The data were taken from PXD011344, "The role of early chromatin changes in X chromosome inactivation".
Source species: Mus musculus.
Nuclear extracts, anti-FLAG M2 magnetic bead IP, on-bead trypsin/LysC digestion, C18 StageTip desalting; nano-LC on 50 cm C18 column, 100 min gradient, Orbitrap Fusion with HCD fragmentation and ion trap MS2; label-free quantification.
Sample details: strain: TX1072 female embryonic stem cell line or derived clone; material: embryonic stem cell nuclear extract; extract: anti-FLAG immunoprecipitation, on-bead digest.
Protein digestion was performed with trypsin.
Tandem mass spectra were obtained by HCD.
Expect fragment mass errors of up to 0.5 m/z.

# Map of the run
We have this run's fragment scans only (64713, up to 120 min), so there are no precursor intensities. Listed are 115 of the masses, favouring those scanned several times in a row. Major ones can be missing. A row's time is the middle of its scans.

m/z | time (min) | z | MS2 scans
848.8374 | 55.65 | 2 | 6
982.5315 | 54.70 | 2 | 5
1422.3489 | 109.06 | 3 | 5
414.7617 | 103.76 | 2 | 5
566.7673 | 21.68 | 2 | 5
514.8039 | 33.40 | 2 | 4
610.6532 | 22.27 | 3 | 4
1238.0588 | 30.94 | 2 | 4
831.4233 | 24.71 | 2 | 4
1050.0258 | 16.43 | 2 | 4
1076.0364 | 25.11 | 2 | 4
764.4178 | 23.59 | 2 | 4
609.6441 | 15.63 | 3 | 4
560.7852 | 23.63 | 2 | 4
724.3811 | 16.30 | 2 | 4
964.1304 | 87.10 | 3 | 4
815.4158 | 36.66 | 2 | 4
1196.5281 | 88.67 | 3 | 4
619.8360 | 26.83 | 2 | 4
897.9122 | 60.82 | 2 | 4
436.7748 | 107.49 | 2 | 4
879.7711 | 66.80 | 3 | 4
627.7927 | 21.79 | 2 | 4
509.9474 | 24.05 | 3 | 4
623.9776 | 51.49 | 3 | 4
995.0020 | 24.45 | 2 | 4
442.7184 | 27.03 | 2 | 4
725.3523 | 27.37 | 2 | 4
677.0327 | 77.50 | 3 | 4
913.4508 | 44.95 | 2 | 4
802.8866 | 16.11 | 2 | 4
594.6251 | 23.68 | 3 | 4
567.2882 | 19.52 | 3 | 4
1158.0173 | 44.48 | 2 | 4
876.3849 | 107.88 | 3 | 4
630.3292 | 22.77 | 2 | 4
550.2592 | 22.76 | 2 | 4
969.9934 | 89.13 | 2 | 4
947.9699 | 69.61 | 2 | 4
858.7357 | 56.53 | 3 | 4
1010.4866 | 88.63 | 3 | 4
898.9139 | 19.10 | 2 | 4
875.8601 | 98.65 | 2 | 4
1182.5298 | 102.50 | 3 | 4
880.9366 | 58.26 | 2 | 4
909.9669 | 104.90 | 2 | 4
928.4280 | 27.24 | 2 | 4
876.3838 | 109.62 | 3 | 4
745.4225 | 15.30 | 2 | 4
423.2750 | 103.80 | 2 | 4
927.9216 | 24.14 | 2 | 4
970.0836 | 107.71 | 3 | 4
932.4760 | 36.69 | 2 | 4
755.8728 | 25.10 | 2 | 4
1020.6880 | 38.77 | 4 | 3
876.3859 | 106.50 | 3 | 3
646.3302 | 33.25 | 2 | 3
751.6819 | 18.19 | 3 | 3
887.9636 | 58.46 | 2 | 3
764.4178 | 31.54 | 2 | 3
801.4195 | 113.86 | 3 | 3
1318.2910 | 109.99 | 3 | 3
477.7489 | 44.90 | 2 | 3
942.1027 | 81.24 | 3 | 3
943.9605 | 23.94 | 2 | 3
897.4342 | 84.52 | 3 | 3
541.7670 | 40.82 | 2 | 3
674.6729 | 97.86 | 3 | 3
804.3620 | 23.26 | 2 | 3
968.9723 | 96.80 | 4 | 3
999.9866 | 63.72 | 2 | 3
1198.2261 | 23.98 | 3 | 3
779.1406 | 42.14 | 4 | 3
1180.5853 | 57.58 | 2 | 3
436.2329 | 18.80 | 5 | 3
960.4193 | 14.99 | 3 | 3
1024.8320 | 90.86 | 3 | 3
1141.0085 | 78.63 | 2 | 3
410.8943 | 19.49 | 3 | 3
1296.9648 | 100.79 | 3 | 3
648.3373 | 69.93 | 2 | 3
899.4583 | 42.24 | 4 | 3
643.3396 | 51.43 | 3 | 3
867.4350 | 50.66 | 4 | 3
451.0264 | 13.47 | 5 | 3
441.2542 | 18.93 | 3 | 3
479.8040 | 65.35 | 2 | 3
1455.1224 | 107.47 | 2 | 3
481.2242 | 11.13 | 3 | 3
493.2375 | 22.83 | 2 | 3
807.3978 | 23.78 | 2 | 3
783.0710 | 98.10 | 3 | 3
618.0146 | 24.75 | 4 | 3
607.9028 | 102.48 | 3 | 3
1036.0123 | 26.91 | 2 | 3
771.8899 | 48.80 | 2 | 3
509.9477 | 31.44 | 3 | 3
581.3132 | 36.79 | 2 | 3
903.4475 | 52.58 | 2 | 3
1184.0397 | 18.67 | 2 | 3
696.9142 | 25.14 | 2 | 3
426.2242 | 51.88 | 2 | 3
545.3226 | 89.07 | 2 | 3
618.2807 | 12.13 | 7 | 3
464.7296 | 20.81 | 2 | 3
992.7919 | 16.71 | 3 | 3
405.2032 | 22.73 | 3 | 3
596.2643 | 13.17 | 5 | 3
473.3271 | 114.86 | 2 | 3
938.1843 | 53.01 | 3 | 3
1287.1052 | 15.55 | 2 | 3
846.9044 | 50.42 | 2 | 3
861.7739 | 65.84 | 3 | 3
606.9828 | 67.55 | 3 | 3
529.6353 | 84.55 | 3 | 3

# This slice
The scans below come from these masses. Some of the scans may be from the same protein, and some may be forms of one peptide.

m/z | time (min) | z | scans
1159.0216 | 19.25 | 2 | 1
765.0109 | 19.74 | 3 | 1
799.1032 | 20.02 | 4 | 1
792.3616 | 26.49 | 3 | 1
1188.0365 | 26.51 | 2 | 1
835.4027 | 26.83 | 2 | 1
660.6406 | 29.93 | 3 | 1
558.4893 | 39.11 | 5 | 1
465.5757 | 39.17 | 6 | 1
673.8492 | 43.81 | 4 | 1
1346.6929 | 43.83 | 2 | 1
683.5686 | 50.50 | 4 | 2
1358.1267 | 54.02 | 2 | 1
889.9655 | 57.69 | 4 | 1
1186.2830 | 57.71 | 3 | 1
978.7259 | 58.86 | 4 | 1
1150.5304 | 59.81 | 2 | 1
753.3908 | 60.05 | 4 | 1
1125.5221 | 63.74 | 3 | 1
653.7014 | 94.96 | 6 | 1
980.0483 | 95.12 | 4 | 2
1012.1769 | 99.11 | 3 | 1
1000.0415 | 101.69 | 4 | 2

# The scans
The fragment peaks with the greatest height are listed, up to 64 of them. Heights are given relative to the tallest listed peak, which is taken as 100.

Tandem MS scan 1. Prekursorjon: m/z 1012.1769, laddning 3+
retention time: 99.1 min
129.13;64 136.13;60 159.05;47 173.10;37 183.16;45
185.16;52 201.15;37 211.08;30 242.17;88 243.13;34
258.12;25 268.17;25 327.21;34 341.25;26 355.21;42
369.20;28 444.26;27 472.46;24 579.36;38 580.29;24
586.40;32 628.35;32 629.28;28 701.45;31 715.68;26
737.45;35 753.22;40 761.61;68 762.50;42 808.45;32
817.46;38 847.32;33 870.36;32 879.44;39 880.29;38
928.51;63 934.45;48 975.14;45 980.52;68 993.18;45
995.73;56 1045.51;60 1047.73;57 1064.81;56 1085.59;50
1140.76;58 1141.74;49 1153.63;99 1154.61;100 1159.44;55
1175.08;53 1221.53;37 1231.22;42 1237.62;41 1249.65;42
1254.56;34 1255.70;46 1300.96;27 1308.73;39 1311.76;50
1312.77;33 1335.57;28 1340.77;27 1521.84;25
Peak annotations: 579.36 y(4), 870.36 y(7) +GYA, 1153.63 y(10) +PVS, 1254.56 y(11) +T, 1311.76 y(12) +G, 1521.84 y(14) +PI, 761.61 y(14)++, 975.14 y(18)++, 1340.77 y(25)++, 242.17 b(3) +AAV, 355.21 b(4) +I, 136.13 Imm-Y, 1312.77 y(12) M+1
Peptide: AAVIPPM[Oxidation]VSCTPCNIPIGTPVSGYALYQR
How sure: 90%
Source protein: Nuclear receptor corepressor 1 (Ncor1, Q60974)

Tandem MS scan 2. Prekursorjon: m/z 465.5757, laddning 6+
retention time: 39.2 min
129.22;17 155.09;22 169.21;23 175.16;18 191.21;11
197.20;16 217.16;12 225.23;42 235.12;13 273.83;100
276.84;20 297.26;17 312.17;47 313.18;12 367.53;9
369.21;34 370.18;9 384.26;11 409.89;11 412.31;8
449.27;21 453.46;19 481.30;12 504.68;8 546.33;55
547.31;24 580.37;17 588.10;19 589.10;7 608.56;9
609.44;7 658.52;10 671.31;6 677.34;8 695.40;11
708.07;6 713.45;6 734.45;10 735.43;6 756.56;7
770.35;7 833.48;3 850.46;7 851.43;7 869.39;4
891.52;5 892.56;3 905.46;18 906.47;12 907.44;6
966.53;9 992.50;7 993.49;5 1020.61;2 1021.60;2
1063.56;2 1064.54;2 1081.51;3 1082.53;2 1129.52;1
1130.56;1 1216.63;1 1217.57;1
Peak annotations: 175.16 y(1) +R, 312.17 y(2) +H, 449.27 y(3) +H, 225.23 y(3)++, 546.33 y(4) +P, 273.83 y(4)++, 905.46 y(7) +PFD, 453.46 y(7)++, 992.50 y(8) +S, 1129.52 y(9) +H, 1216.63 y(10) +S, 658.52 y(11)++ +V, 708.07 y(12)++ +V, 756.56 y(13)++ +P, 504.68 y(13)+++, 217.16 b(2) +ES, 713.45 b(7), 1063.56 b(11), 1064.54 b(21)++, 481.30 b(5)-NH3, 695.40 b(7)-H2O, 891.52 b(9)-H2O, 547.31 y(4) M+1, 906.47 y(7) M+1, 993.49 y(8) M+1, 1130.56 y(9) M+1
Peptide: ESIPAKSPVPGVDPVVSHSPFDPHHR
How sure: 99%
Source protein: a variant or close relative of Nuclear receptor corepressor 1 (Ncor1, Q60974)

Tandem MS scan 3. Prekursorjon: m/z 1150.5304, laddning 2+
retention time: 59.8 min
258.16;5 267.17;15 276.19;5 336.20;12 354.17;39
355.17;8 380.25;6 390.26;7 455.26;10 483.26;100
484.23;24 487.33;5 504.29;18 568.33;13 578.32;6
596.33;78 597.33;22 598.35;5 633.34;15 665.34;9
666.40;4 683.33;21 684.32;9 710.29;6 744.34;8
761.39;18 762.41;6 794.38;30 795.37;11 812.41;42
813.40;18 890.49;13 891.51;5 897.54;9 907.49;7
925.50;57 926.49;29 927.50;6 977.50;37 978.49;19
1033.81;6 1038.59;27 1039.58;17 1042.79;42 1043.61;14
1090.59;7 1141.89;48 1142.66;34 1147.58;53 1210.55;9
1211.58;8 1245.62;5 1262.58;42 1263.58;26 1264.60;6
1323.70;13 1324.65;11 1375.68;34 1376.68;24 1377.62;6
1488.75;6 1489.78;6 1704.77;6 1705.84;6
Peak annotations: 276.19 y(2) +EK, 390.26 y(3) +N, 504.29 y(4) +N, 633.34 y(5) +E, 761.39 y(6) +Q, 890.49 y(7) +E, 977.50 y(8) +S, 1090.59 y(9) +L, 1147.58 y(10) +G, 1262.58 y(11) +D, 1375.68 y(12) +I, 1488.75 y(13) +I, 1704.77 y(15) +SE, 1042.79 y(18)++ +HEI, 354.17 b(3) +SEH, 483.26 b(4) +E, 596.33 b(5) +I, 683.33 b(6) +S, 812.41 b(7) +E, 925.50 b(8) +I, 1038.59 b(9) +I, 1210.55 b(11) +DG, 1323.70 b(12) +L, 258.16 y(2)-H2O, 487.33 y(4)-NH3, 744.34 y(6)-NH3, 1245.62 y(11)-NH3, 336.20 b(3)-H2O, 578.32 b(5)-H2O, 665.34 b(6)-H2O, 794.38 b(7)-H2O, 907.49 b(8)-H2O, 455.26 a(4), 568.33 a(5), 897.54 a(8), 1141.89 parent-H2O++, 355.17 b(3) M+1, 484.23 b(4) M+1, 597.33 b(5) M+1, 666.40 b(6)-H2O M+1, 684.32 b(6) M+1, 762.41 y(6) M+1, 795.37 b(7)-H2O M+1, 813.40 b(7) M+1, 891.51 y(7) M+1, 926.49 b(8) M+1, 978.49 y(8) M+1, 1039.58 b(9) M+1, 1211.58 b(11) M+1, 1263.58 y(11) M+1, 1324.65 b(12) M+1, 1376.68 y(12) M+1, 1489.78 y(13) M+1, 1705.84 y(15) M+1
Peptide: SEHEISEIIDGLSEQENNEK
How sure: 99%
Source protein: Nuclear receptor corepressor 1 (Ncor1, Q60974)

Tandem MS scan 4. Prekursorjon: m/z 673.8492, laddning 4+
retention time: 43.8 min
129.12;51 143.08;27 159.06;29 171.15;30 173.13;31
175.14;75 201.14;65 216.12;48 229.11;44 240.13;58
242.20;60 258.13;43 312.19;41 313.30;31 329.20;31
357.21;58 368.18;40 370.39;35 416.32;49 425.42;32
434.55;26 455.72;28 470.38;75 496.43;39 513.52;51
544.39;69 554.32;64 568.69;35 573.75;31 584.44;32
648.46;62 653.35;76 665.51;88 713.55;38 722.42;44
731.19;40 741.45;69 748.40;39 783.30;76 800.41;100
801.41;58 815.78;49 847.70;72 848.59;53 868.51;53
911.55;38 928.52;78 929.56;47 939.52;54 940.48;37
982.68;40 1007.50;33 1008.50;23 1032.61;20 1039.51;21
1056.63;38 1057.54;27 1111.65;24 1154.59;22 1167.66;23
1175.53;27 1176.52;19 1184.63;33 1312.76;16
Peak annotations: 416.32 y(3) +QLR, 544.39 y(4) +Q, 800.41 y(6) +QQ, 928.52 y(7) +Q, 1056.63 y(8) +Q, 1184.63 y(9) +Q, 1312.76 y(10) +Q, 713.55 y(11)++ +L, 312.19 b(3) +SSH, 554.32 b(5) +IE, 653.35 b(6) +V, 868.51 b(8) +SQ, 434.55 b(8)++, 939.52 b(9) +A, 470.38 b(9)++, 1154.59 b(11) +SQ, 1039.51 y(8)-NH3, 1167.66 y(9)-NH3, 722.42 b(7)-H2O, 175.14 y(1) or b(2), 801.41 y(6) M+1, 929.56 y(7) M+1, 940.48 b(9) M+1, 1057.54 y(8) M+1
Peptide: SSHIEVSQASQLLQQQQQQQQLR
How sure: 99%
Source protein: a variant or close relative of Nuclear receptor corepressor 1 (Ncor1, Q60974)

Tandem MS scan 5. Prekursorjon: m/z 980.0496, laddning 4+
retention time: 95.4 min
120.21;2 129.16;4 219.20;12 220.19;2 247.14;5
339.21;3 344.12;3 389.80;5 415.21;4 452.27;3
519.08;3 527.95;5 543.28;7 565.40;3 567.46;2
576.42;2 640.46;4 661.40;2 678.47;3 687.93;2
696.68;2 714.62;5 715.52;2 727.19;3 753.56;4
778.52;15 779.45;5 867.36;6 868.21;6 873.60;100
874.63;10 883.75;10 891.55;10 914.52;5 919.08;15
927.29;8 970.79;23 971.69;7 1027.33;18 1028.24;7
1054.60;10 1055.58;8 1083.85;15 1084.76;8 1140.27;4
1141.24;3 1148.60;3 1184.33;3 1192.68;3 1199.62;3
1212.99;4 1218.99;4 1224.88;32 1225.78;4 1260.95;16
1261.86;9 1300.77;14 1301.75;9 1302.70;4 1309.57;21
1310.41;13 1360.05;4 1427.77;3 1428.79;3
Peak annotations: 778.52 y(6), 389.80 y(6)++, 891.55 y(7) +L, 1427.77 y(12), 714.62 y(12)++, 883.75 y(15)++ +PIK, 927.29 y(16)++ +S, 970.79 y(17)++ +S, 1027.33 y(18)++ +I, 1083.85 y(19)++ +L, 1140.27 y(20)++ +I, 1260.95 y(23)++ +PGS, 1309.57 y(24)++ +P, 1360.05 y(25)++ +T, 247.14 b(2) +VF, 344.12 b(3) +P, 661.40 b(6) +MDA, 1300.77 b(12), 219.20 a(2), 873.60 y(7)-H2O or y(24)+++, 120.21 Imm-F, 779.45 y(6) M+1, 1301.75 b(12) M+1, 1428.79 y(12) M+1
Peptide: VFPMDAKPSLLTPPGSILISSPIKPNPLDLPQLQHR
How sure: 99%
Source protein: a variant or close relative of Nuclear receptor corepressor 1 (Ncor1, Q60974)

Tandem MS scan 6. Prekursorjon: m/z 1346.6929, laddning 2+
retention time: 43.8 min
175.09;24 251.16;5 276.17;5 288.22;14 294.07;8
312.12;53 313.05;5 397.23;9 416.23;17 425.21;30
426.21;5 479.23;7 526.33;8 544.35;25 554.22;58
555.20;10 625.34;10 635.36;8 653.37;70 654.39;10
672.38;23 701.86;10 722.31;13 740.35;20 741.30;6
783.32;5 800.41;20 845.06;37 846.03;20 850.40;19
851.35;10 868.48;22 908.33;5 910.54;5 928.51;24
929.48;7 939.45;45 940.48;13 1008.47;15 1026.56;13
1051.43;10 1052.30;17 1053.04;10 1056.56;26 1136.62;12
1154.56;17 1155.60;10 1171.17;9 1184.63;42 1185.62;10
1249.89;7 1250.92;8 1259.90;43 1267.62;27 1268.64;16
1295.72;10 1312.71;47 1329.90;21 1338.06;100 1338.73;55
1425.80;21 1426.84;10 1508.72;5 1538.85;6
The same neutral mass as scan 4, at another charge and at about the same time. Shared peaks include scan 4's b(11), y(3), y(4), y(6), y(7), y(8), y(9) and y(10).
Peak annotations: 288.22 y(2) +LR, 416.23 y(3) +Q, 544.35 y(4) +Q, 672.38 y(5) +Q, 800.41 y(6) +Q, 928.51 y(7) +Q, 1056.56 y(8) +Q, 1184.63 y(9) +Q, 1312.71 y(10) +Q, 1425.80 y(11) +L, 1538.85 y(12) +L, 312.12 b(3) +SSH, 425.21 b(4) +I, 554.22 b(5) +E, 653.37 b(6) +V, 740.35 b(7) +S, 868.48 b(8) +Q, 939.45 b(9) +A, 1026.56 b(10) +S, 1154.56 b(11) +Q, 1267.62 b(12) +L, 1508.72 b(14) +LQ, 783.32 y(6)-NH3, 910.54 y(7)-H2O, 1295.72 y(10)-NH3, 294.07 b(3)-H2O, 635.36 b(6)-H2O, 722.31 b(7)-H2O, 850.40 b(8)-H2O, 1008.47 b(10)-H2O, 1136.62 b(11)-H2O, 397.23 a(4), 625.34 a(6), 175.09 b(2) or y(1), 526.33 y(4)-H2O or a(5), 1259.90 y(21)++ or b(22)++, 1338.06 parent-H2O++, 426.21 b(4) M+1, 555.20 b(5) M+1, 741.30 b(7) M+1, 929.48 y(7) M+1, 940.48 b(9) M+1, 1155.60 b(11) M+1, 1185.62 y(9) M+1, 1268.64 b(12) M+1, 1426.84 y(11) M+1
Peptide: SSHIEVSQASQLLQQQQQQQQLR
How sure: 99%
Source protein: a variant or close relative of Nuclear receptor corepressor 1 (Ncor1, Q60974)

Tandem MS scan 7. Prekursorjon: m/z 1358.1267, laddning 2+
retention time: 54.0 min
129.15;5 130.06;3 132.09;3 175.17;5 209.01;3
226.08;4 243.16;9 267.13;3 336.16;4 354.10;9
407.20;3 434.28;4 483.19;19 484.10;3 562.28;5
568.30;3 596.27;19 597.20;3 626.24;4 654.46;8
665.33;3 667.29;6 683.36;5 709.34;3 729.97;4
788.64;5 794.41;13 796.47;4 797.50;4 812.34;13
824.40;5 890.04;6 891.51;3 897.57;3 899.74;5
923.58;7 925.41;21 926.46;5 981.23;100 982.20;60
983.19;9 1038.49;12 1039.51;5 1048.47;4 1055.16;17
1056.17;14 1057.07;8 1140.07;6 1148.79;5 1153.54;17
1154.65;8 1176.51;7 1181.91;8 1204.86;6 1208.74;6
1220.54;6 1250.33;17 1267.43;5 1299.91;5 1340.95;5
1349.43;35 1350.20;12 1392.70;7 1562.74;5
Relative to scan 3, this peptide measures about 415.19 Da heavier. The peaks in common include that scan's b(3), b(4), b(5), b(6), b(7), b(8) and b(9). Moved by the same mass, divided by the ion's charge: scan 3's y(5) to 1048.47 (y(8) here), y(6) to 1176.51 (y(9) here), y(10) to 1562.74 (y(13) here), y(18)++ to 1250.33 (y(21)++ here).
Peak annotations: 175.17 y(1) +R, 434.28 y(3) +QM, 562.28 y(4) +K, 1048.47 y(8), 1176.51 y(9) +Q, 1562.74 y(13), 1181.91 y(20)++, 1250.33 y(21)++ +H, 354.10 b(3) +SEH, 483.19 b(4) +E, 596.27 b(5) +I, 683.36 b(6) +S, 812.34 b(7) +E, 925.41 b(8) +I, 1038.49 b(9) +I, 1153.54 b(10) +D, 336.16 b(3)-H2O, 665.33 b(6)-H2O, 794.41 b(7)-H2O, 568.30 a(5), 897.57 a(8), 1349.43 parent-H2O++, 484.10 b(4) M+1, 597.20 b(5) M+1, 926.46 b(8) M+1, 1039.51 b(9) M+1, 1154.65 b(10) M+1
Peptide: SEHEISEIIDGLSEQENNEKQMR
How sure: 99%
Source protein: Nuclear receptor corepressor 1 (Ncor1, Q60974)

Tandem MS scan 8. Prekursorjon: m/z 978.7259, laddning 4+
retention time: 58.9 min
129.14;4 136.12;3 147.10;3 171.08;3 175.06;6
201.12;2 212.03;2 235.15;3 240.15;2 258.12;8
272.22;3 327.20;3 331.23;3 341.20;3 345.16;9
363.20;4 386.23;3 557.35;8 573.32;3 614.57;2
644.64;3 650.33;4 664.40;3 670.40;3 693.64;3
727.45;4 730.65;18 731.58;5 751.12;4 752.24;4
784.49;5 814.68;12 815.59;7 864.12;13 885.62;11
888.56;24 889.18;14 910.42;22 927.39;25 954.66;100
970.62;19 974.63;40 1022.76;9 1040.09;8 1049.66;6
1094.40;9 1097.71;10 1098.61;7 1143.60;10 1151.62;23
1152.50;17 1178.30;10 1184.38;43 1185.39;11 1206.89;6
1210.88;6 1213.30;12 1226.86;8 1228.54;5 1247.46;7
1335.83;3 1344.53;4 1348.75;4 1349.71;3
Peak annotations: 331.23 y(3) +GVR, 557.35 y(5) +PE, 670.40 y(6) +L, 784.49 y(7) +N, 885.62 y(8) +T, 1097.71 y(10) +VI, 730.65 y(13)++ +PHQ, 814.68 y(15)++ +PA, 1206.89 y(21)++, 927.39 y(24)+++ +PNR, 1184.38 y(31)+++, 363.20 b(4), 650.33 b(7) +PCS, 1344.53 b(13), 1022.76 b(18)++, 1040.09 y(19)-H2O++, 258.12 b(3)-H2O, 345.16 b(4)-H2O, 1094.40 b(20)-H3PO4++, 1178.30 b(22)-H3PO4++, 864.12 b(24)-H3PO4+++, 147.10 a(2), 1213.30 y(32)+++ or b(12)-NH3, 1226.86 b(23)-H3PO4++ or b(22)++, 954.66 parent-H3PO4++++, 974.63 parent-H2O++++, 1098.61 y(10) M+1
Peptide: SSTSPCSTSKS[Phospho]PNREWEVLQPAPHQVITNLPEGVR
How sure: 70%
Close rivals: SSTSPCSTS[Phospho]KSPNREWEVLQPAPHQVITNLPEGVR (prob. 15%)
Source protein: Nuclear receptor corepressor 1 (Ncor1, Q60974)

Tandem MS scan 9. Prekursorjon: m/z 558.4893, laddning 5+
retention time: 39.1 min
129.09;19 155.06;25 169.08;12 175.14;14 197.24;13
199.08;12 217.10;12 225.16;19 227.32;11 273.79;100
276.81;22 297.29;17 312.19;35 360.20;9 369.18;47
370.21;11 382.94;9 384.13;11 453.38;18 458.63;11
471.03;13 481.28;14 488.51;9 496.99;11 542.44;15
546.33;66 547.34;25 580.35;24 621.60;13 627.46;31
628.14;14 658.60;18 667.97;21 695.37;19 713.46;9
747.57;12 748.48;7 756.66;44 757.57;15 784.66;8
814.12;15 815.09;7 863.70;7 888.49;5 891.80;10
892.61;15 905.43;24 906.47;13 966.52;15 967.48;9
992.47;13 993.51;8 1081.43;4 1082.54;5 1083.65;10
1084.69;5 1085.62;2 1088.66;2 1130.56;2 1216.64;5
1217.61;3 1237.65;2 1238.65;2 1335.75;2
Same neutral mass as scan 2, in a different charge state and at about the same time. Recurring here: that scan's y(4), y(4)++, y(7), y(7)++, y(8), y(10), y(11)++ and y(13)++.
Peak annotations: 175.14 y(1) +R, 312.19 y(2) +H, 225.16 y(3)++ +H, 546.33 y(4) +P, 273.79 y(4)++, 905.43 y(7) +PFD, 453.38 y(7)++, 992.47 y(8) +S, 496.99 y(8)++, 1216.64 y(10) +SH, 658.60 y(11)++ +V, 756.66 y(13)++ +PV, 814.12 y(14)++ +D, 863.70 y(15)++ +V, 627.46 y(17)+++ +PG, 1082.54 y(20)++ +SPV, 217.10 b(2) +ES, 713.46 b(7), 888.49 y(7)-NH3, 747.57 y(13)-H2O++, 199.08 b(2)-H2O, 695.37 b(7)-H2O, 547.34 y(4) M+1, 906.47 y(7) M+1, 993.51 y(8) M+1, 1217.61 y(10) M+1
Peptide: ESIPAKSPVPGVDPVVSHSPFDPHHR
How sure: 99%
Source protein: a variant or close relative of Nuclear receptor corepressor 1 (Ncor1, Q60974)

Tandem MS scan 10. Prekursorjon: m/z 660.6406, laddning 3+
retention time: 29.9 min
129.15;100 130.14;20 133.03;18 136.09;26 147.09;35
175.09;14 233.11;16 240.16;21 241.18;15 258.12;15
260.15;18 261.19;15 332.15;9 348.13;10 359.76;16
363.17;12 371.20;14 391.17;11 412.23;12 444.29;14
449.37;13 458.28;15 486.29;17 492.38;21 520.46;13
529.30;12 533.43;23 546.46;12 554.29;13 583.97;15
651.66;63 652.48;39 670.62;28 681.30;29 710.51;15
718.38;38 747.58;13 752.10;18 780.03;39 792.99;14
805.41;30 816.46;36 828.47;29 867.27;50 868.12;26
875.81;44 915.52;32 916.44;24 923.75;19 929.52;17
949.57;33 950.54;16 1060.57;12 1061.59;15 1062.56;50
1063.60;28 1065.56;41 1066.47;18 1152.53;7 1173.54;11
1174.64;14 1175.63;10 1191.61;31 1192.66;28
Peak annotations: 175.09 y(1) +R, 363.17 y(3) +TS, 492.38 y(4) +E, 718.38 y(6) +PE, 359.76 y(6)++, 805.41 y(7) +S, 1065.56 y(9) +PY, 533.43 y(9)++, 1152.53 y(10) +S, 412.23 b(4), 681.30 b(7) +PDG, 915.52 b(9) +FS, 458.28 b(9)++, 449.37 b(9)-H2O++, 129.15 a(1), 828.47 b(8) or y(15)++, 136.09 Imm-Y, 1066.47 y(9) M+1
Peptide: RAPSPDGFSPYSPEETSR
How sure: 99%
Source protein: Mitogen-activated protein kinase kinase kinase 1 (Map3k1, P53349)

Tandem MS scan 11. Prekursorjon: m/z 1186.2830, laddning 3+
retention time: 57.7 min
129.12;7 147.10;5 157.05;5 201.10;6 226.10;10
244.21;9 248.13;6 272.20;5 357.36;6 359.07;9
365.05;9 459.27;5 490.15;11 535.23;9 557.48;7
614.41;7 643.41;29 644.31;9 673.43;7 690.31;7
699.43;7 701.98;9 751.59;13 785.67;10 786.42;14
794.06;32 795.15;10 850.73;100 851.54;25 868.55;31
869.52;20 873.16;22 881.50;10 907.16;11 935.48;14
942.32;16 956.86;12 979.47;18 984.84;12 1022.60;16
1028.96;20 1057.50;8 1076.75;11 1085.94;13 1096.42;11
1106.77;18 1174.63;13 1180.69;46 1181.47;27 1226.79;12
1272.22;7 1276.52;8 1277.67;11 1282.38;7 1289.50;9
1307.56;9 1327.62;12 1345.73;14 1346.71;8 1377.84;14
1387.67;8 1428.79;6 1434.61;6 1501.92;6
Peak annotations: 147.10 y(1) +K, 248.13 y(2) +T, 643.41 y(6), 868.55 y(8) +PK, 1226.79 y(11) +TEQ, 1428.79 y(13) +TT, 850.73 y(16)++ +PSS, 907.16 y(17)++ +L, 935.48 y(18)++ +G, 1377.84 y(27)++, 1434.61 y(28)++ +I, 956.86 y(28)+++, 201.10 b(2) +LS, 272.20 b(3) +A, 690.31 b(7), 1345.73 b(13), 673.43 b(13)++, 701.98 b(14)++ +G, 1501.92 b(15) +V, 751.59 b(15)++, 873.16 b(18)++ +SVG, 129.12 y(1)-H2O, 1272.22 b(26)-H2O++, 244.21 a(3), 1106.77 y(22)++ or b(23)-H2O++, 1327.62 y(12) or b(13)-H2O, 1180.69 parent-H2O+++, 644.31 y(6) M+1, 869.52 y(8) M+1, 1346.71 b(13) M+1
Peptide: LSASSEDISDRLAGVSVGLPSSTTTEQPKPAVQTK
How sure: 99%
Source protein: Mitogen-activated protein kinase kinase kinase 1 (Map3k1, P53349)

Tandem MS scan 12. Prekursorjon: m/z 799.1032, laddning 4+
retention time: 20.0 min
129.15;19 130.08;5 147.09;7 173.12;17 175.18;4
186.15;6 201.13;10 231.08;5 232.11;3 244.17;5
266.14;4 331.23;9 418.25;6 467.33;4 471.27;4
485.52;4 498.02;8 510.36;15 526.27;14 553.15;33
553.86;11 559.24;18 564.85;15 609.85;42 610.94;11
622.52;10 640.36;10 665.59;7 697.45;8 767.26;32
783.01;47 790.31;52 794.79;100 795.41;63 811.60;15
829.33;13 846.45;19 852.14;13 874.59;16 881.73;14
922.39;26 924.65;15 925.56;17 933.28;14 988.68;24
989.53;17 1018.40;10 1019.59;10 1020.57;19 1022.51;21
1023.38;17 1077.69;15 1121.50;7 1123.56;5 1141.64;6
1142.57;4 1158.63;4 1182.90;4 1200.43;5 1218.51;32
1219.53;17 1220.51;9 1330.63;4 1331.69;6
Peak annotations: 147.09 y(1) +K, 418.25 y(4) +SPS, 846.45 y(8), 1018.40 y(10) +GD, 1121.50 y(11) +C, 1218.51 y(12) +P, 609.85 y(12)++, 1022.51 y(30)+++, 244.17 b(2) +KD, 1158.63 b(11), 924.65 b(18)++, 988.68 b(19)++ +Q, 129.15 y(1)-H2O, 471.27 y(5)-H2O, 829.33 y(8)-NH3, 1200.43 y(12)-H2O, 1141.64 b(11)-NH3, 811.60 b(16)-H3PO4++, 1182.90 b(24)-H3PO4++, 331.23 y(3) or b(3), 1142.57 b(11)-NH3 M+1, 1219.53 y(12) M+1
Peptide: KDSAFGSKHEAPSS[Phospho]PLAGQPCGDDQNASPSK
How sure: 65%
Close rivals: KDSAFGSKHEAPS[Phospho]SPLAGQPCGDDQNASPSK (prob. 20%); KDS[Phospho]AFGSKHEAPSSPLAGQPCGDDQNASPSK (prob. 10%)
Source protein: a variant or close relative of Nuclear receptor corepressor 1 (Ncor1, Q60974)

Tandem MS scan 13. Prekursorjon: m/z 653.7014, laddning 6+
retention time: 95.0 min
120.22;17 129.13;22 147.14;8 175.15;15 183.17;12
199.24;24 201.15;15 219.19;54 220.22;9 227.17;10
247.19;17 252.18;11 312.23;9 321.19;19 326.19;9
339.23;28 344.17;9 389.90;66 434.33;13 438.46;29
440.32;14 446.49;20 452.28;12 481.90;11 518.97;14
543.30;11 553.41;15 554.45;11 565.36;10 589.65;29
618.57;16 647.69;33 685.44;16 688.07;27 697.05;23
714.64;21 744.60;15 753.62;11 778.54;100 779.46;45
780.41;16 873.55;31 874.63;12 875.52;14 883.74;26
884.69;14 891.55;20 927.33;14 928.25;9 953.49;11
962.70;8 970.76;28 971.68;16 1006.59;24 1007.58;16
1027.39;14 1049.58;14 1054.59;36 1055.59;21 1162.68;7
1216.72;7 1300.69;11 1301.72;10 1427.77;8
The same neutral mass as scan 5, in a different charge state and at about the same time. Recurring here: scan 5's y(6)++, y(7), y(12), y(12)++, y(15)++, y(16)++, y(17)++ and y(18)++.
Peak annotations: 175.15 y(1) +R, 312.23 y(2) +H, 440.32 y(3) +Q, 553.41 y(4) +L, 778.54 y(6) +PQ, 389.90 y(6)++, 891.55 y(7) +L, 446.49 y(7)++, 1006.59 y(8) +D, 1216.72 y(10) +PL, 1427.77 y(12) +PN, 714.64 y(12)++, 883.74 y(15)++ +PIK, 927.33 y(16)++ +S, 970.76 y(17)++ +S, 1027.39 y(18)++ +I, 685.44 y(18)+++, 247.19 b(2) +VF, 344.17 b(3) +P, 1300.69 b(12), 326.19 b(3)-H2O, 219.19 a(2), 873.55 y(7)-H2O or y(24)+++, 120.22 Imm-F, 779.46 y(6) M+1, 1007.58 y(8) M+1, 1301.72 b(12) M+1
Peptide: VFPMDAKPSLLTPPGSILISSPIKPNPLDLPQLQHR
How sure: 99%
Source protein: a variant or close relative of Nuclear receptor corepressor 1 (Ncor1, Q60974)

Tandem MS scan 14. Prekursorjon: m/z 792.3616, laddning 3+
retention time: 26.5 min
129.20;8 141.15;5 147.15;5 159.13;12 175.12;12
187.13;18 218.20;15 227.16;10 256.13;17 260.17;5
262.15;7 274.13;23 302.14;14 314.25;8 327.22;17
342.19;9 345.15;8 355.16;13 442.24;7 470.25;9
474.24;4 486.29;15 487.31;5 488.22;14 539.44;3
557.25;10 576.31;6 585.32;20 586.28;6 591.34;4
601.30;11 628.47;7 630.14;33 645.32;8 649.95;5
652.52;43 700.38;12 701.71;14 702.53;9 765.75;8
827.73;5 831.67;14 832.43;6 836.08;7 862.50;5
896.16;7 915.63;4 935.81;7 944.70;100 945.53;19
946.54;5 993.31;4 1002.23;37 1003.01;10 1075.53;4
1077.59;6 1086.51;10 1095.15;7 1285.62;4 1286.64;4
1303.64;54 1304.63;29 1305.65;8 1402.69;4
Peak annotations: 147.15 y(1) +K, 218.20 y(2) +A, 260.17 y(5)++ +EGD, 576.31 y(6) +G, 862.50 y(9) +ASK, 1077.59 y(11) +NT, 539.44 y(11)++, 1303.64 y(13) +PE, 652.52 y(13)++, 1402.69 y(14) +V, 831.67 y(16)++ +MQ, 896.16 y(17)++ +E, 944.70 y(18)++ +P, 630.14 y(18)+++, 1002.23 y(19)++ +D, 1095.15 y(21)++ +SV, 187.13 b(2) +AD, 274.13 b(3) +S, 488.22 b(5) +VD, 585.32 b(6) +P, 649.95 b(12)++, 129.20 y(1)-H2O, 1285.62 y(13)-H2O, 256.13 b(3)-H2O, 355.16 b(4)-H2O, 470.25 b(5)-H2O, 159.13 a(2), 557.25 a(6), 701.71 y(20)+++ or y(14)++, 586.28 b(6) M+1, 1304.63 y(13) M+1
Peptide: ADSVDPEMQVPENTASKGEGDAK
How sure: 99%
Source protein: Nuclear receptor corepressor 1 (Ncor1, Q60974)

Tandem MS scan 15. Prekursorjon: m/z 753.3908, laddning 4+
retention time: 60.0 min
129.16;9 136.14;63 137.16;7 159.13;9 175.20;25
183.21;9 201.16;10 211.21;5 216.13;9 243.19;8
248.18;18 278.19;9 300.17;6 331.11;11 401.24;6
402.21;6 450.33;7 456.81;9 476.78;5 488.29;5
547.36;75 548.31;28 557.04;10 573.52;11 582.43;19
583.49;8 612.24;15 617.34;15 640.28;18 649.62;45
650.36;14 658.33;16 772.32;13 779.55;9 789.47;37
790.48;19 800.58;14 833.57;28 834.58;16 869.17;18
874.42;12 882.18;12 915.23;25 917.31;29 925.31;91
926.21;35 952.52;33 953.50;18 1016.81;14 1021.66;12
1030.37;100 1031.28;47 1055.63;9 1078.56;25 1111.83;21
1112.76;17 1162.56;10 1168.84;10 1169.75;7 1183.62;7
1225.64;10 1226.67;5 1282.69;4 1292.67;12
Peak annotations: 248.18 y(2) +TK, 450.33 y(4) +SD, 547.36 y(5) +P, 789.47 y(7) +NQ, 952.52 y(8) +Y, 476.78 y(8)++, 1162.56 y(10) +PL, 201.16 b(2) +AE, 401.24 b(4) +EA, 779.55 b(7) +HKI, 1055.63 b(9) +FE, 557.04 b(10)++ +G, 1225.64 b(11) +L, 1282.69 b(12) +G, 925.31 b(17)++, 617.34 b(17)+++, 649.62 b(18)+++ +P, 1030.37 b(19)++ +L, 1111.83 b(20)++ +Y, 1168.84 b(21)++ +N, 129.16 y(1)-H2O, 658.33 y(6)-NH3, 183.21 b(2)-H2O, 136.14 Imm-Y, 548.31 y(5) M+1, 790.48 y(7) M+1, 953.50 y(8) M+1, 1226.67 b(11) M+1
Peptide: AEEAHKIFEGLGPKVELPLYNQPSDTK
How sure: 99%
Source protein: Nuclear receptor corepressor 1 (Ncor1, Q60974)

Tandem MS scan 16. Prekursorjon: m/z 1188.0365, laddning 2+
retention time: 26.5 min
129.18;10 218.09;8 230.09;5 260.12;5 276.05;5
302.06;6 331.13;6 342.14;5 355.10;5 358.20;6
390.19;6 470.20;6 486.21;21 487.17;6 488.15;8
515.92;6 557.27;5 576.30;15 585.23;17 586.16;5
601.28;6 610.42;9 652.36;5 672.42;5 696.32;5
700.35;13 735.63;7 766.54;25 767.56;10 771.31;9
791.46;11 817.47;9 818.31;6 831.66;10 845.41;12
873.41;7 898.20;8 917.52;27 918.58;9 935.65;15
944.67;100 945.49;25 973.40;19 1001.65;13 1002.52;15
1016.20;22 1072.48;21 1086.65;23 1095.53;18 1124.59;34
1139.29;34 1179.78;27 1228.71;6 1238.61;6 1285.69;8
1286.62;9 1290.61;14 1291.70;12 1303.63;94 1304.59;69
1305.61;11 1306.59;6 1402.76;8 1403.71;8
Same neutral mass as scan 14, in a different charge state and at about the same time. Shared peaks include scan 14's b(6), y(2), y(6), y(13), y(13)++, y(14), y(16)++ and y(18)++.
Peak annotations: 218.09 y(2) +AK, 390.19 y(4) +GD, 576.30 y(6) +GE, 791.46 y(8) +SK, 1303.63 y(13), 652.36 y(13)++, 1402.76 y(14) +V, 831.66 y(16)++ +MQ, 944.67 y(18)++ +PE, 488.15 b(5), 585.23 b(6) +P, 973.40 b(9) +EMQ, 1072.48 b(10) +V, 129.18 y(1)-H2O, 1285.69 y(13)-H2O, 1286.62 y(13)-NH3, 935.65 y(18)-H2O++, 355.10 b(4)-H2O, 470.20 b(5)-H2O, 696.32 b(7)-H2O, 557.27 a(6), 845.41 b(8) or y(9)-NH3, 586.16 b(6) M+1, 1304.59 y(13) M+1, 1403.71 y(14) M+1
Peptide: ADSVDPEMQVPENTASKGEGDAK
How sure: 99%
Source protein: Nuclear receptor corepressor 1 (Ncor1, Q60974)

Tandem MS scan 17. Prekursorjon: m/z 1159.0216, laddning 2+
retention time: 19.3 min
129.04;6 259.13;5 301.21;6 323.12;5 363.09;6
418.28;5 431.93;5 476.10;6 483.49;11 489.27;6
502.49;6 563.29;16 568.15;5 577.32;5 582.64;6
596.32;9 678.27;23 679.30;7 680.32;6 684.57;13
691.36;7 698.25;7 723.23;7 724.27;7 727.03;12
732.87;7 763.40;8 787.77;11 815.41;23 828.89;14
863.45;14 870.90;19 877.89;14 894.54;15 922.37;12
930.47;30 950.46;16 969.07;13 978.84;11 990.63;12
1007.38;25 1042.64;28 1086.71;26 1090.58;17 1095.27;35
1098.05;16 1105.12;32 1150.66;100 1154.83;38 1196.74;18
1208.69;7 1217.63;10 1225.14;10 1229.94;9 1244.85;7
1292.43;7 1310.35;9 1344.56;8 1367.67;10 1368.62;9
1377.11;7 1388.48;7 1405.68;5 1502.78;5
Peak annotations: 363.09 y(3) +ESK, 563.29 y(5) +SL, 678.27 y(6) +D, 815.41 y(7) +H, 930.47 y(8) +D, 1367.67 y(13), 684.57 y(13)++, 863.45 b(7), 950.46 b(8) +S, 1007.38 b(9) +G, 596.32 b(11)++ +PS, 1502.78 b(14) +PVD, 877.89 b(16)++ +HD, 1042.64 b(19)++ +SLE, 129.04 y(1)-H2O, 698.25 a(6), 922.37 a(8), 679.30 y(6) M+1, 1368.62 y(13) M+1
Peptide: TGYEQFHSGPSPVDHDSLESK
How sure: 99%
Source protein: a variant or close relative of Nuclear receptor corepressor 1 (Ncor1, Q60974)

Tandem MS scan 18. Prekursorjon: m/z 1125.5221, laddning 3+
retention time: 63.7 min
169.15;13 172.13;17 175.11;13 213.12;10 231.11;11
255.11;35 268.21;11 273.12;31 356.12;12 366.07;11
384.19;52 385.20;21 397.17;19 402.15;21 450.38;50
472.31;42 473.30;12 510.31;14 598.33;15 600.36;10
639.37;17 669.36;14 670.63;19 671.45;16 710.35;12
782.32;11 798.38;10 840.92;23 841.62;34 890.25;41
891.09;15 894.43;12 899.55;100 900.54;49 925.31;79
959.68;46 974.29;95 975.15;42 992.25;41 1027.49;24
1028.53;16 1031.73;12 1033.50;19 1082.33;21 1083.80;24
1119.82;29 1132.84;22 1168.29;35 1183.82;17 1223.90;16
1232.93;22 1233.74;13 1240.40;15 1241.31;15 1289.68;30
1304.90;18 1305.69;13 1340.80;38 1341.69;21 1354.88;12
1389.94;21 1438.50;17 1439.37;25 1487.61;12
Peak annotations: 175.11 y(1) +R, 472.31 y(4) +PAE, 600.36 y(5) +K, 899.55 y(8) +PTT, 450.38 y(8)++, 1340.80 y(13), 841.62 y(16)++ +CAS[Phospho], 890.25 y(17)++ +P, 974.29 y(19)++ +PA, 1031.73 y(20)++ +D, 1082.33 y(21)++ +T, 1132.84 y(22)++ +T, 1168.29 y(23)++ +A, 1232.93 y(24)++ +E, 959.68 y(28)+++, 992.25 y(29)+++ +P, 172.13 b(2) +GN, 273.12 b(3) +T, 402.15 b(4) +E, 598.33 b(6) +PV, 669.36 b(7) +A, 798.38 b(8) +E, 1083.80 y(22)-H3PO4++, 1183.82 y(24)-H3PO4++, 1240.40 y(25)-H3PO4++, 1304.90 y(26)-H3PO4++, 255.11 b(3)-H2O, 384.19 b(4)-H2O, 894.43 b(9)-NH3, 925.31 y(18)++ or y(19)-H3PO4++, 1438.50 y(29)-H3PO4++ or y(28)++, 1487.61 y(29)++ or b(31)-H3PO4++, 1119.82 parent-H2O+++, 473.30 y(4) M+1, 900.54 y(8) M+1, 1341.69 y(13) M+1
Peptide: GNTEPVAELEATTDPAPCAS[Phospho]PSSAVPTTKPAER
How sure: 95%
Source protein: Nuclear receptor corepressor 1 (Ncor1, Q60974)

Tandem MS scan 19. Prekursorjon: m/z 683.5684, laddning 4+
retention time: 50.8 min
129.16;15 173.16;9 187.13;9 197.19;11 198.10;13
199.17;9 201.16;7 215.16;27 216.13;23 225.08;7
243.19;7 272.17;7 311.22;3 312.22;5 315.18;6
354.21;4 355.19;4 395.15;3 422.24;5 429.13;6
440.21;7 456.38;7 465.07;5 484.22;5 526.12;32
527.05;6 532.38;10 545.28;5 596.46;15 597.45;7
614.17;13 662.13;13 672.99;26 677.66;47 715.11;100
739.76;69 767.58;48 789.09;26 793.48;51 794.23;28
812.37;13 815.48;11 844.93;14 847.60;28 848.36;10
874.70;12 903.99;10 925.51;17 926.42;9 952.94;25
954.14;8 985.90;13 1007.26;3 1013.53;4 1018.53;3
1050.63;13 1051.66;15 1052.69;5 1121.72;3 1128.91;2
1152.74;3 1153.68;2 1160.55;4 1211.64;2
Compared with scan 7, the neutral mass is about 16.01 Da heavier. Shared peaks include scan 7's b(3), b(5), b(7) and b(8).
Peak annotations: 847.60 y(14)++, 903.99 y(15)++ +I, 793.48 y(20)+++, 354.21 b(3) +SEH, 596.46 b(5) +EI, 812.37 b(7) +SE, 925.51 b(8) +I, 597.45 b(5) M+1, 926.42 b(8) M+1
Peptide: SEHEISEIIDGLSEQENNEKQM[Oxidation]R
How sure: 90%
Source protein: Nuclear receptor corepressor 1 (Ncor1, Q60974)

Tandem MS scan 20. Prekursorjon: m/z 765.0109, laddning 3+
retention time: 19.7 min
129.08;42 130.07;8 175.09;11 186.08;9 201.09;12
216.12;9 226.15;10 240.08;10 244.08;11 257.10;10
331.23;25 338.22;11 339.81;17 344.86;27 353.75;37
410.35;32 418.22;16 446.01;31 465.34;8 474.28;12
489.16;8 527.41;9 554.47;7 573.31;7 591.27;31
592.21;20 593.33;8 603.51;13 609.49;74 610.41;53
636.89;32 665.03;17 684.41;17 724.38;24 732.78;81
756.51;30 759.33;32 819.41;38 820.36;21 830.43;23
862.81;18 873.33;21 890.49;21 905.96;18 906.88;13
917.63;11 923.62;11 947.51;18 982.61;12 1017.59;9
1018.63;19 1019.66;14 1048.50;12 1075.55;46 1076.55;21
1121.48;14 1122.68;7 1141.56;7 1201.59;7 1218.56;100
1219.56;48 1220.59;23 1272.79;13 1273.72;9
Peak annotations: 331.23 y(3) +PSK, 418.22 y(4) +S, 489.16 y(5) +A, 1018.63 y(10), 1121.48 y(11) +C, 1218.56 y(12) +P, 338.22 b(3) +HEA, 353.75 b(7)++, 819.41 b(8) +L, 410.35 b(8)++, 890.49 b(9) +A, 446.01 b(9)++, 947.51 b(10) +G, 474.28 b(10)++, 1075.55 b(11) +Q, 724.38 b(15)++, 129.08 y(1)-H2O, 216.12 y(2)-H2O, 1201.59 y(12)-NH3, 665.03 y(13)-H2O++, 591.27 b(6)-H2O, 465.34 b(10)-H2O++, 609.49 b(6) or y(12)++, 759.33 parent-H2O+++, 820.36 b(8) M+1, 1019.66 y(10) M+1, 1076.55 b(11) M+1, 1122.68 y(11) M+1, 1219.56 y(12) M+1
Peptide: HEAPSSPLAGQPCGDDQNASPSK
How sure: 99%
Source protein: a variant or close relative of Nuclear receptor corepressor 1 (Ncor1, Q60974)

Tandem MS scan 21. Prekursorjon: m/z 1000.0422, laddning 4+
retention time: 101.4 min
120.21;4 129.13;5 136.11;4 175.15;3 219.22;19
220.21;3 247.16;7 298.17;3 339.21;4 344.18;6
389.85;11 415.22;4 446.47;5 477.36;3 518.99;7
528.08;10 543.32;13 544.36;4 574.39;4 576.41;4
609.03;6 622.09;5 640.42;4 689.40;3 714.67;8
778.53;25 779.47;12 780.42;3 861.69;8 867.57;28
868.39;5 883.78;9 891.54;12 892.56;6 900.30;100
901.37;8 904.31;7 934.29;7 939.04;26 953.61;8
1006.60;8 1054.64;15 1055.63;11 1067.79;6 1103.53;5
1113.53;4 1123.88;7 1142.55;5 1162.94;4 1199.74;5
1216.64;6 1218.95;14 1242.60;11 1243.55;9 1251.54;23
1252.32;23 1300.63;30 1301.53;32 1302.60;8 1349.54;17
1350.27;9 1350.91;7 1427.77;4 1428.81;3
Compared with scan 5, this peptide measures about 79.97 Da heavier. Recurring here: that scan's b(2), b(3), y(6), y(6)++, y(7), y(12), y(12)++ and y(15)++. Moved by the same mass, divided by the ion's charge: scan 5's y(19)++ to 1123.88, y(24)++ to 1349.54.
Peak annotations: 175.15 y(1) +R, 778.53 y(6), 389.85 y(6)++, 891.54 y(7) +L, 446.47 y(7)++, 1006.60 y(8) +D, 1216.64 y(10) +PL, 609.03 y(10)++, 1427.77 y(12) +PN, 714.67 y(12)++, 883.78 y(15)++ +PIK, 1123.88 y(19)++, 1252.32 y(22)++ +GSI, 1349.54 y(24)++ +PP, 900.30 y(24)+++, 1218.95 y(33)+++, 247.16 b(2) +VF, 344.18 b(3) +P, 861.69 y(23)-H2O+++, 1350.91 y(25)-H3PO4++, 1067.79 b(21)-H3PO4++, 1242.60 b(35)-H3PO4+++, 219.22 a(2), 1300.63 b(12) or y(23)++, 120.21 Imm-F, 779.47 y(6) M+1, 892.56 y(7) M+1, 1428.81 y(12) M+1
Peptide: VFPMDAKPSLLTPPGSILISS[Phospho]PIKPNPLDLPQLQHR
How sure: 65%
Close rivals: VFPMDAKPSLLTPPGSILIS[Phospho]SPIKPNPLDLPQLQHR (prob. 15%); VFPMDAKPSLLTPPGS[Phospho]ILISSPIKPNPLDLPQLQHR (prob. 10%)
Source protein: a variant or close relative of Nuclear receptor corepressor 1 (Ncor1, Q60974)

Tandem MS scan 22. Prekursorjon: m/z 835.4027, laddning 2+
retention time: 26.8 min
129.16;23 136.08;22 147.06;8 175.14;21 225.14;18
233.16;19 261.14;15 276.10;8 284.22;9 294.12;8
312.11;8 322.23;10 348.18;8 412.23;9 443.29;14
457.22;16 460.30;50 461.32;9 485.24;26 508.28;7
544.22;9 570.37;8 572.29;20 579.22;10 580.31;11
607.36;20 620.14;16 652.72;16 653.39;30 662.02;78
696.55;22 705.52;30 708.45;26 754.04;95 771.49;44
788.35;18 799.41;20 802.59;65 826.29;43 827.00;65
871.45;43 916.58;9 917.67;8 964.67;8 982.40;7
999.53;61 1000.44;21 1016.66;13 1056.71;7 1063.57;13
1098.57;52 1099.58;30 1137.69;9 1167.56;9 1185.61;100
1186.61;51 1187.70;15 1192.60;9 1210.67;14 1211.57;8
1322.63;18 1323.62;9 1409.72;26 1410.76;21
Peak annotations: 175.14 y(1) +R, 276.10 y(2) +T, 460.30 y(4) +PS, 607.36 y(5) +F, 708.45 y(6) +T, 871.45 y(7) +Y, 999.53 y(8) +Q, 1098.57 y(9) +V, 1185.61 y(10) +S, 1322.63 y(11) +H, 662.02 y(11)++, 1409.72 y(12) +S, 705.52 y(12)++, 754.04 y(13)++ +P, 261.14 b(2) +YP, 348.18 b(3) +S, 485.24 b(4) +H, 572.29 b(5) +S, 799.41 b(7) +VQ, 1063.57 b(9) +YT, 1210.67 b(10) +F, 443.29 y(4)-NH3, 982.40 y(8)-NH3, 1167.56 y(10)-H2O, 696.55 y(12)-H2O++, 653.39 b(6)-H2O, 1192.60 b(10)-H2O, 233.16 a(2), 457.22 a(4), 544.22 a(5), 826.29 parent-H2O++, 461.32 y(4) M+1, 1000.44 y(8) M+1, 1099.58 y(9) M+1, 1186.61 y(10) M+1, 1211.57 b(10) M+1, 1323.62 y(11) M+1, 1410.76 y(12) M+1
Peptide: YPSHSVQYTFPSTR
How sure: 99%
Source protein: a variant or close relative of Nuclear receptor corepressor 1 (Ncor1, Q60974)

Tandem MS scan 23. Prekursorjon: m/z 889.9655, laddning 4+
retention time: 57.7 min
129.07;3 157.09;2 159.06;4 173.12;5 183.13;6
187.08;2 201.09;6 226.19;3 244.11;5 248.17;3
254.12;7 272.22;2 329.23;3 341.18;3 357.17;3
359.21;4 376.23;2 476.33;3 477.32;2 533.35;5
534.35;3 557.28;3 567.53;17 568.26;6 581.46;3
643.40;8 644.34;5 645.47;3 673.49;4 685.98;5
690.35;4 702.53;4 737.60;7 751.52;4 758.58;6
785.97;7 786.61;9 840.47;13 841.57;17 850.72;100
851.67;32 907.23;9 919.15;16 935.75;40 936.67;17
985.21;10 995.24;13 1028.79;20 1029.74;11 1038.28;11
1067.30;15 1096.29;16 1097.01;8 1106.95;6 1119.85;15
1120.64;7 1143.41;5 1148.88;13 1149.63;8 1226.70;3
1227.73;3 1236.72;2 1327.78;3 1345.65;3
Same neutral mass as scan 11, in a different charge state and at about the same time. Shared peaks include that scan's b(13)++, b(15)++, y(2), y(6), y(11), y(16)++, y(17)++ and y(18)++.
Peak annotations: 248.17 y(2) +TK, 376.23 y(3) +Q, 643.40 y(6) +PAV, 1226.70 y(11), 758.58 y(14)++ +STT, 850.72 y(16)++ +PS, 907.23 y(17)++ +L, 935.75 y(18)++ +G, 985.21 y(19)++ +V, 1028.79 y(20)++ +S, 919.15 y(27)+++, 995.24 y(29)+++ +DI, 1038.28 y(30)+++ +E, 1067.30 y(31)+++ +S, 1096.29 y(32)+++ +S, 1119.85 y(33)+++ +A, 1148.88 y(34)+++ +S, 201.09 b(2) +LS, 272.22 b(3) +A, 690.35 b(7), 581.46 b(11)++, 1345.65 b(13) +LA, 673.49 b(13)++, 751.52 b(15)++ +GV, 129.07 y(1)-H2O, 183.13 b(2)-H2O, 254.12 b(3)-H2O, 341.18 b(4)-H2O, 557.28 b(6)-H2O, 173.12 a(2), 244.11 a(3), 1227.73 y(11) M+1
Peptide: LSASSEDISDRLAGVSVGLPSSTTTEQPKPAVQTK
How sure: 99%
Source protein: Mitogen-activated protein kinase kinase kinase 1 (Map3k1, P53349)

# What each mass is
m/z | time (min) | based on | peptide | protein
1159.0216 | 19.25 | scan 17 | TGYEQFHSGPSPVDHDSLESK | a variant or close relative of Ncor1
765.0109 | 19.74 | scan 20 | HEAPSSPLAGQPCGDDQNASPSK | a variant or close relative of Ncor1
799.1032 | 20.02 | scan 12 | KDSAFGSKHEAPSS[Phospho]PLAGQPCGDDQNASPSK (site uncertain) | a variant or close relative of Ncor1
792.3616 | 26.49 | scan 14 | ADSVDPEMQVPENTASKGEGDAK | Ncor1
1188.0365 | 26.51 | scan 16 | ADSVDPEMQVPENTASKGEGDAK | Ncor1
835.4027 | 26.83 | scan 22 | YPSHSVQYTFPSTR | a variant or close relative of Ncor1
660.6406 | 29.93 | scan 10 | RAPSPDGFSPYSPEETSR | Map3k1
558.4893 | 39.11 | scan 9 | ESIPAKSPVPGVDPVVSHSPFDPHHR | a variant or close relative of Ncor1
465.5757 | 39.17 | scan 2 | ESIPAKSPVPGVDPVVSHSPFDPHHR | a variant or close relative of Ncor1
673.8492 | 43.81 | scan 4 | SSHIEVSQASQLLQQQQQQQQLR | a variant or close relative of Ncor1
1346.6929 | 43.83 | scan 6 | SSHIEVSQASQLLQQQQQQQQLR | a variant or close relative of Ncor1
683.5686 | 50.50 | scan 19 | SEHEISEIIDGLSEQENNEKQM[Oxidation]R | Ncor1
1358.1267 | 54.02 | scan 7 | SEHEISEIIDGLSEQENNEKQMR | Ncor1
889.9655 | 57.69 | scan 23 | LSASSEDISDRLAGVSVGLPSSTTTEQPKPAVQTK | Map3k1
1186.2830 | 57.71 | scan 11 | LSASSEDISDRLAGVSVGLPSSTTTEQPKPAVQTK | Map3k1
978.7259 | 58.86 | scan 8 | SSTSPCSTSKS[Phospho]PNREWEVLQPAPHQVITNLPEGVR (site uncertain) | Ncor1
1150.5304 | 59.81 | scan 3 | SEHEISEIIDGLSEQENNEK | Ncor1
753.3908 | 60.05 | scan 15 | AEEAHKIFEGLGPKVELPLYNQPSDTK | Ncor1
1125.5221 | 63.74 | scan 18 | GNTEPVAELEATTDPAPCAS[Phospho]PSSAVPTTKPAER | Ncor1
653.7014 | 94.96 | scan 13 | VFPMDAKPSLLTPPGSILISSPIKPNPLDLPQLQHR | a variant or close relative of Ncor1
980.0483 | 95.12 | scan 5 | VFPMDAKPSLLTPPGSILISSPIKPNPLDLPQLQHR | a variant or close relative of Ncor1
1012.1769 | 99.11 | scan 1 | AAVIPPM[Oxidation]VSCTPCNIPIGTPVSGYALYQR | Ncor1
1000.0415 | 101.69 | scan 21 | VFPMDAKPSLLTPPGSILISS[Phospho]PIKPNPLDLPQLQHR (site uncertain) | a variant or close relative of Ncor1

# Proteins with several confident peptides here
- Scans 1, 2, 3, 4, 5, 6, 7, 8, 9, 12, 13, 14, 15, 16, 17, 18, 19, 20, 21 and 22: 14 peptides of Nuclear receptor corepressor 1 (Ncor1, Q60974) or of its close relatives.
- Scans 10, 11 and 23: 2 peptides of Mitogen-activated protein kinase kinase kinase 1 (Map3k1, P53349). These scans cover residues 284-301 and 912-946 of its 1493 residues.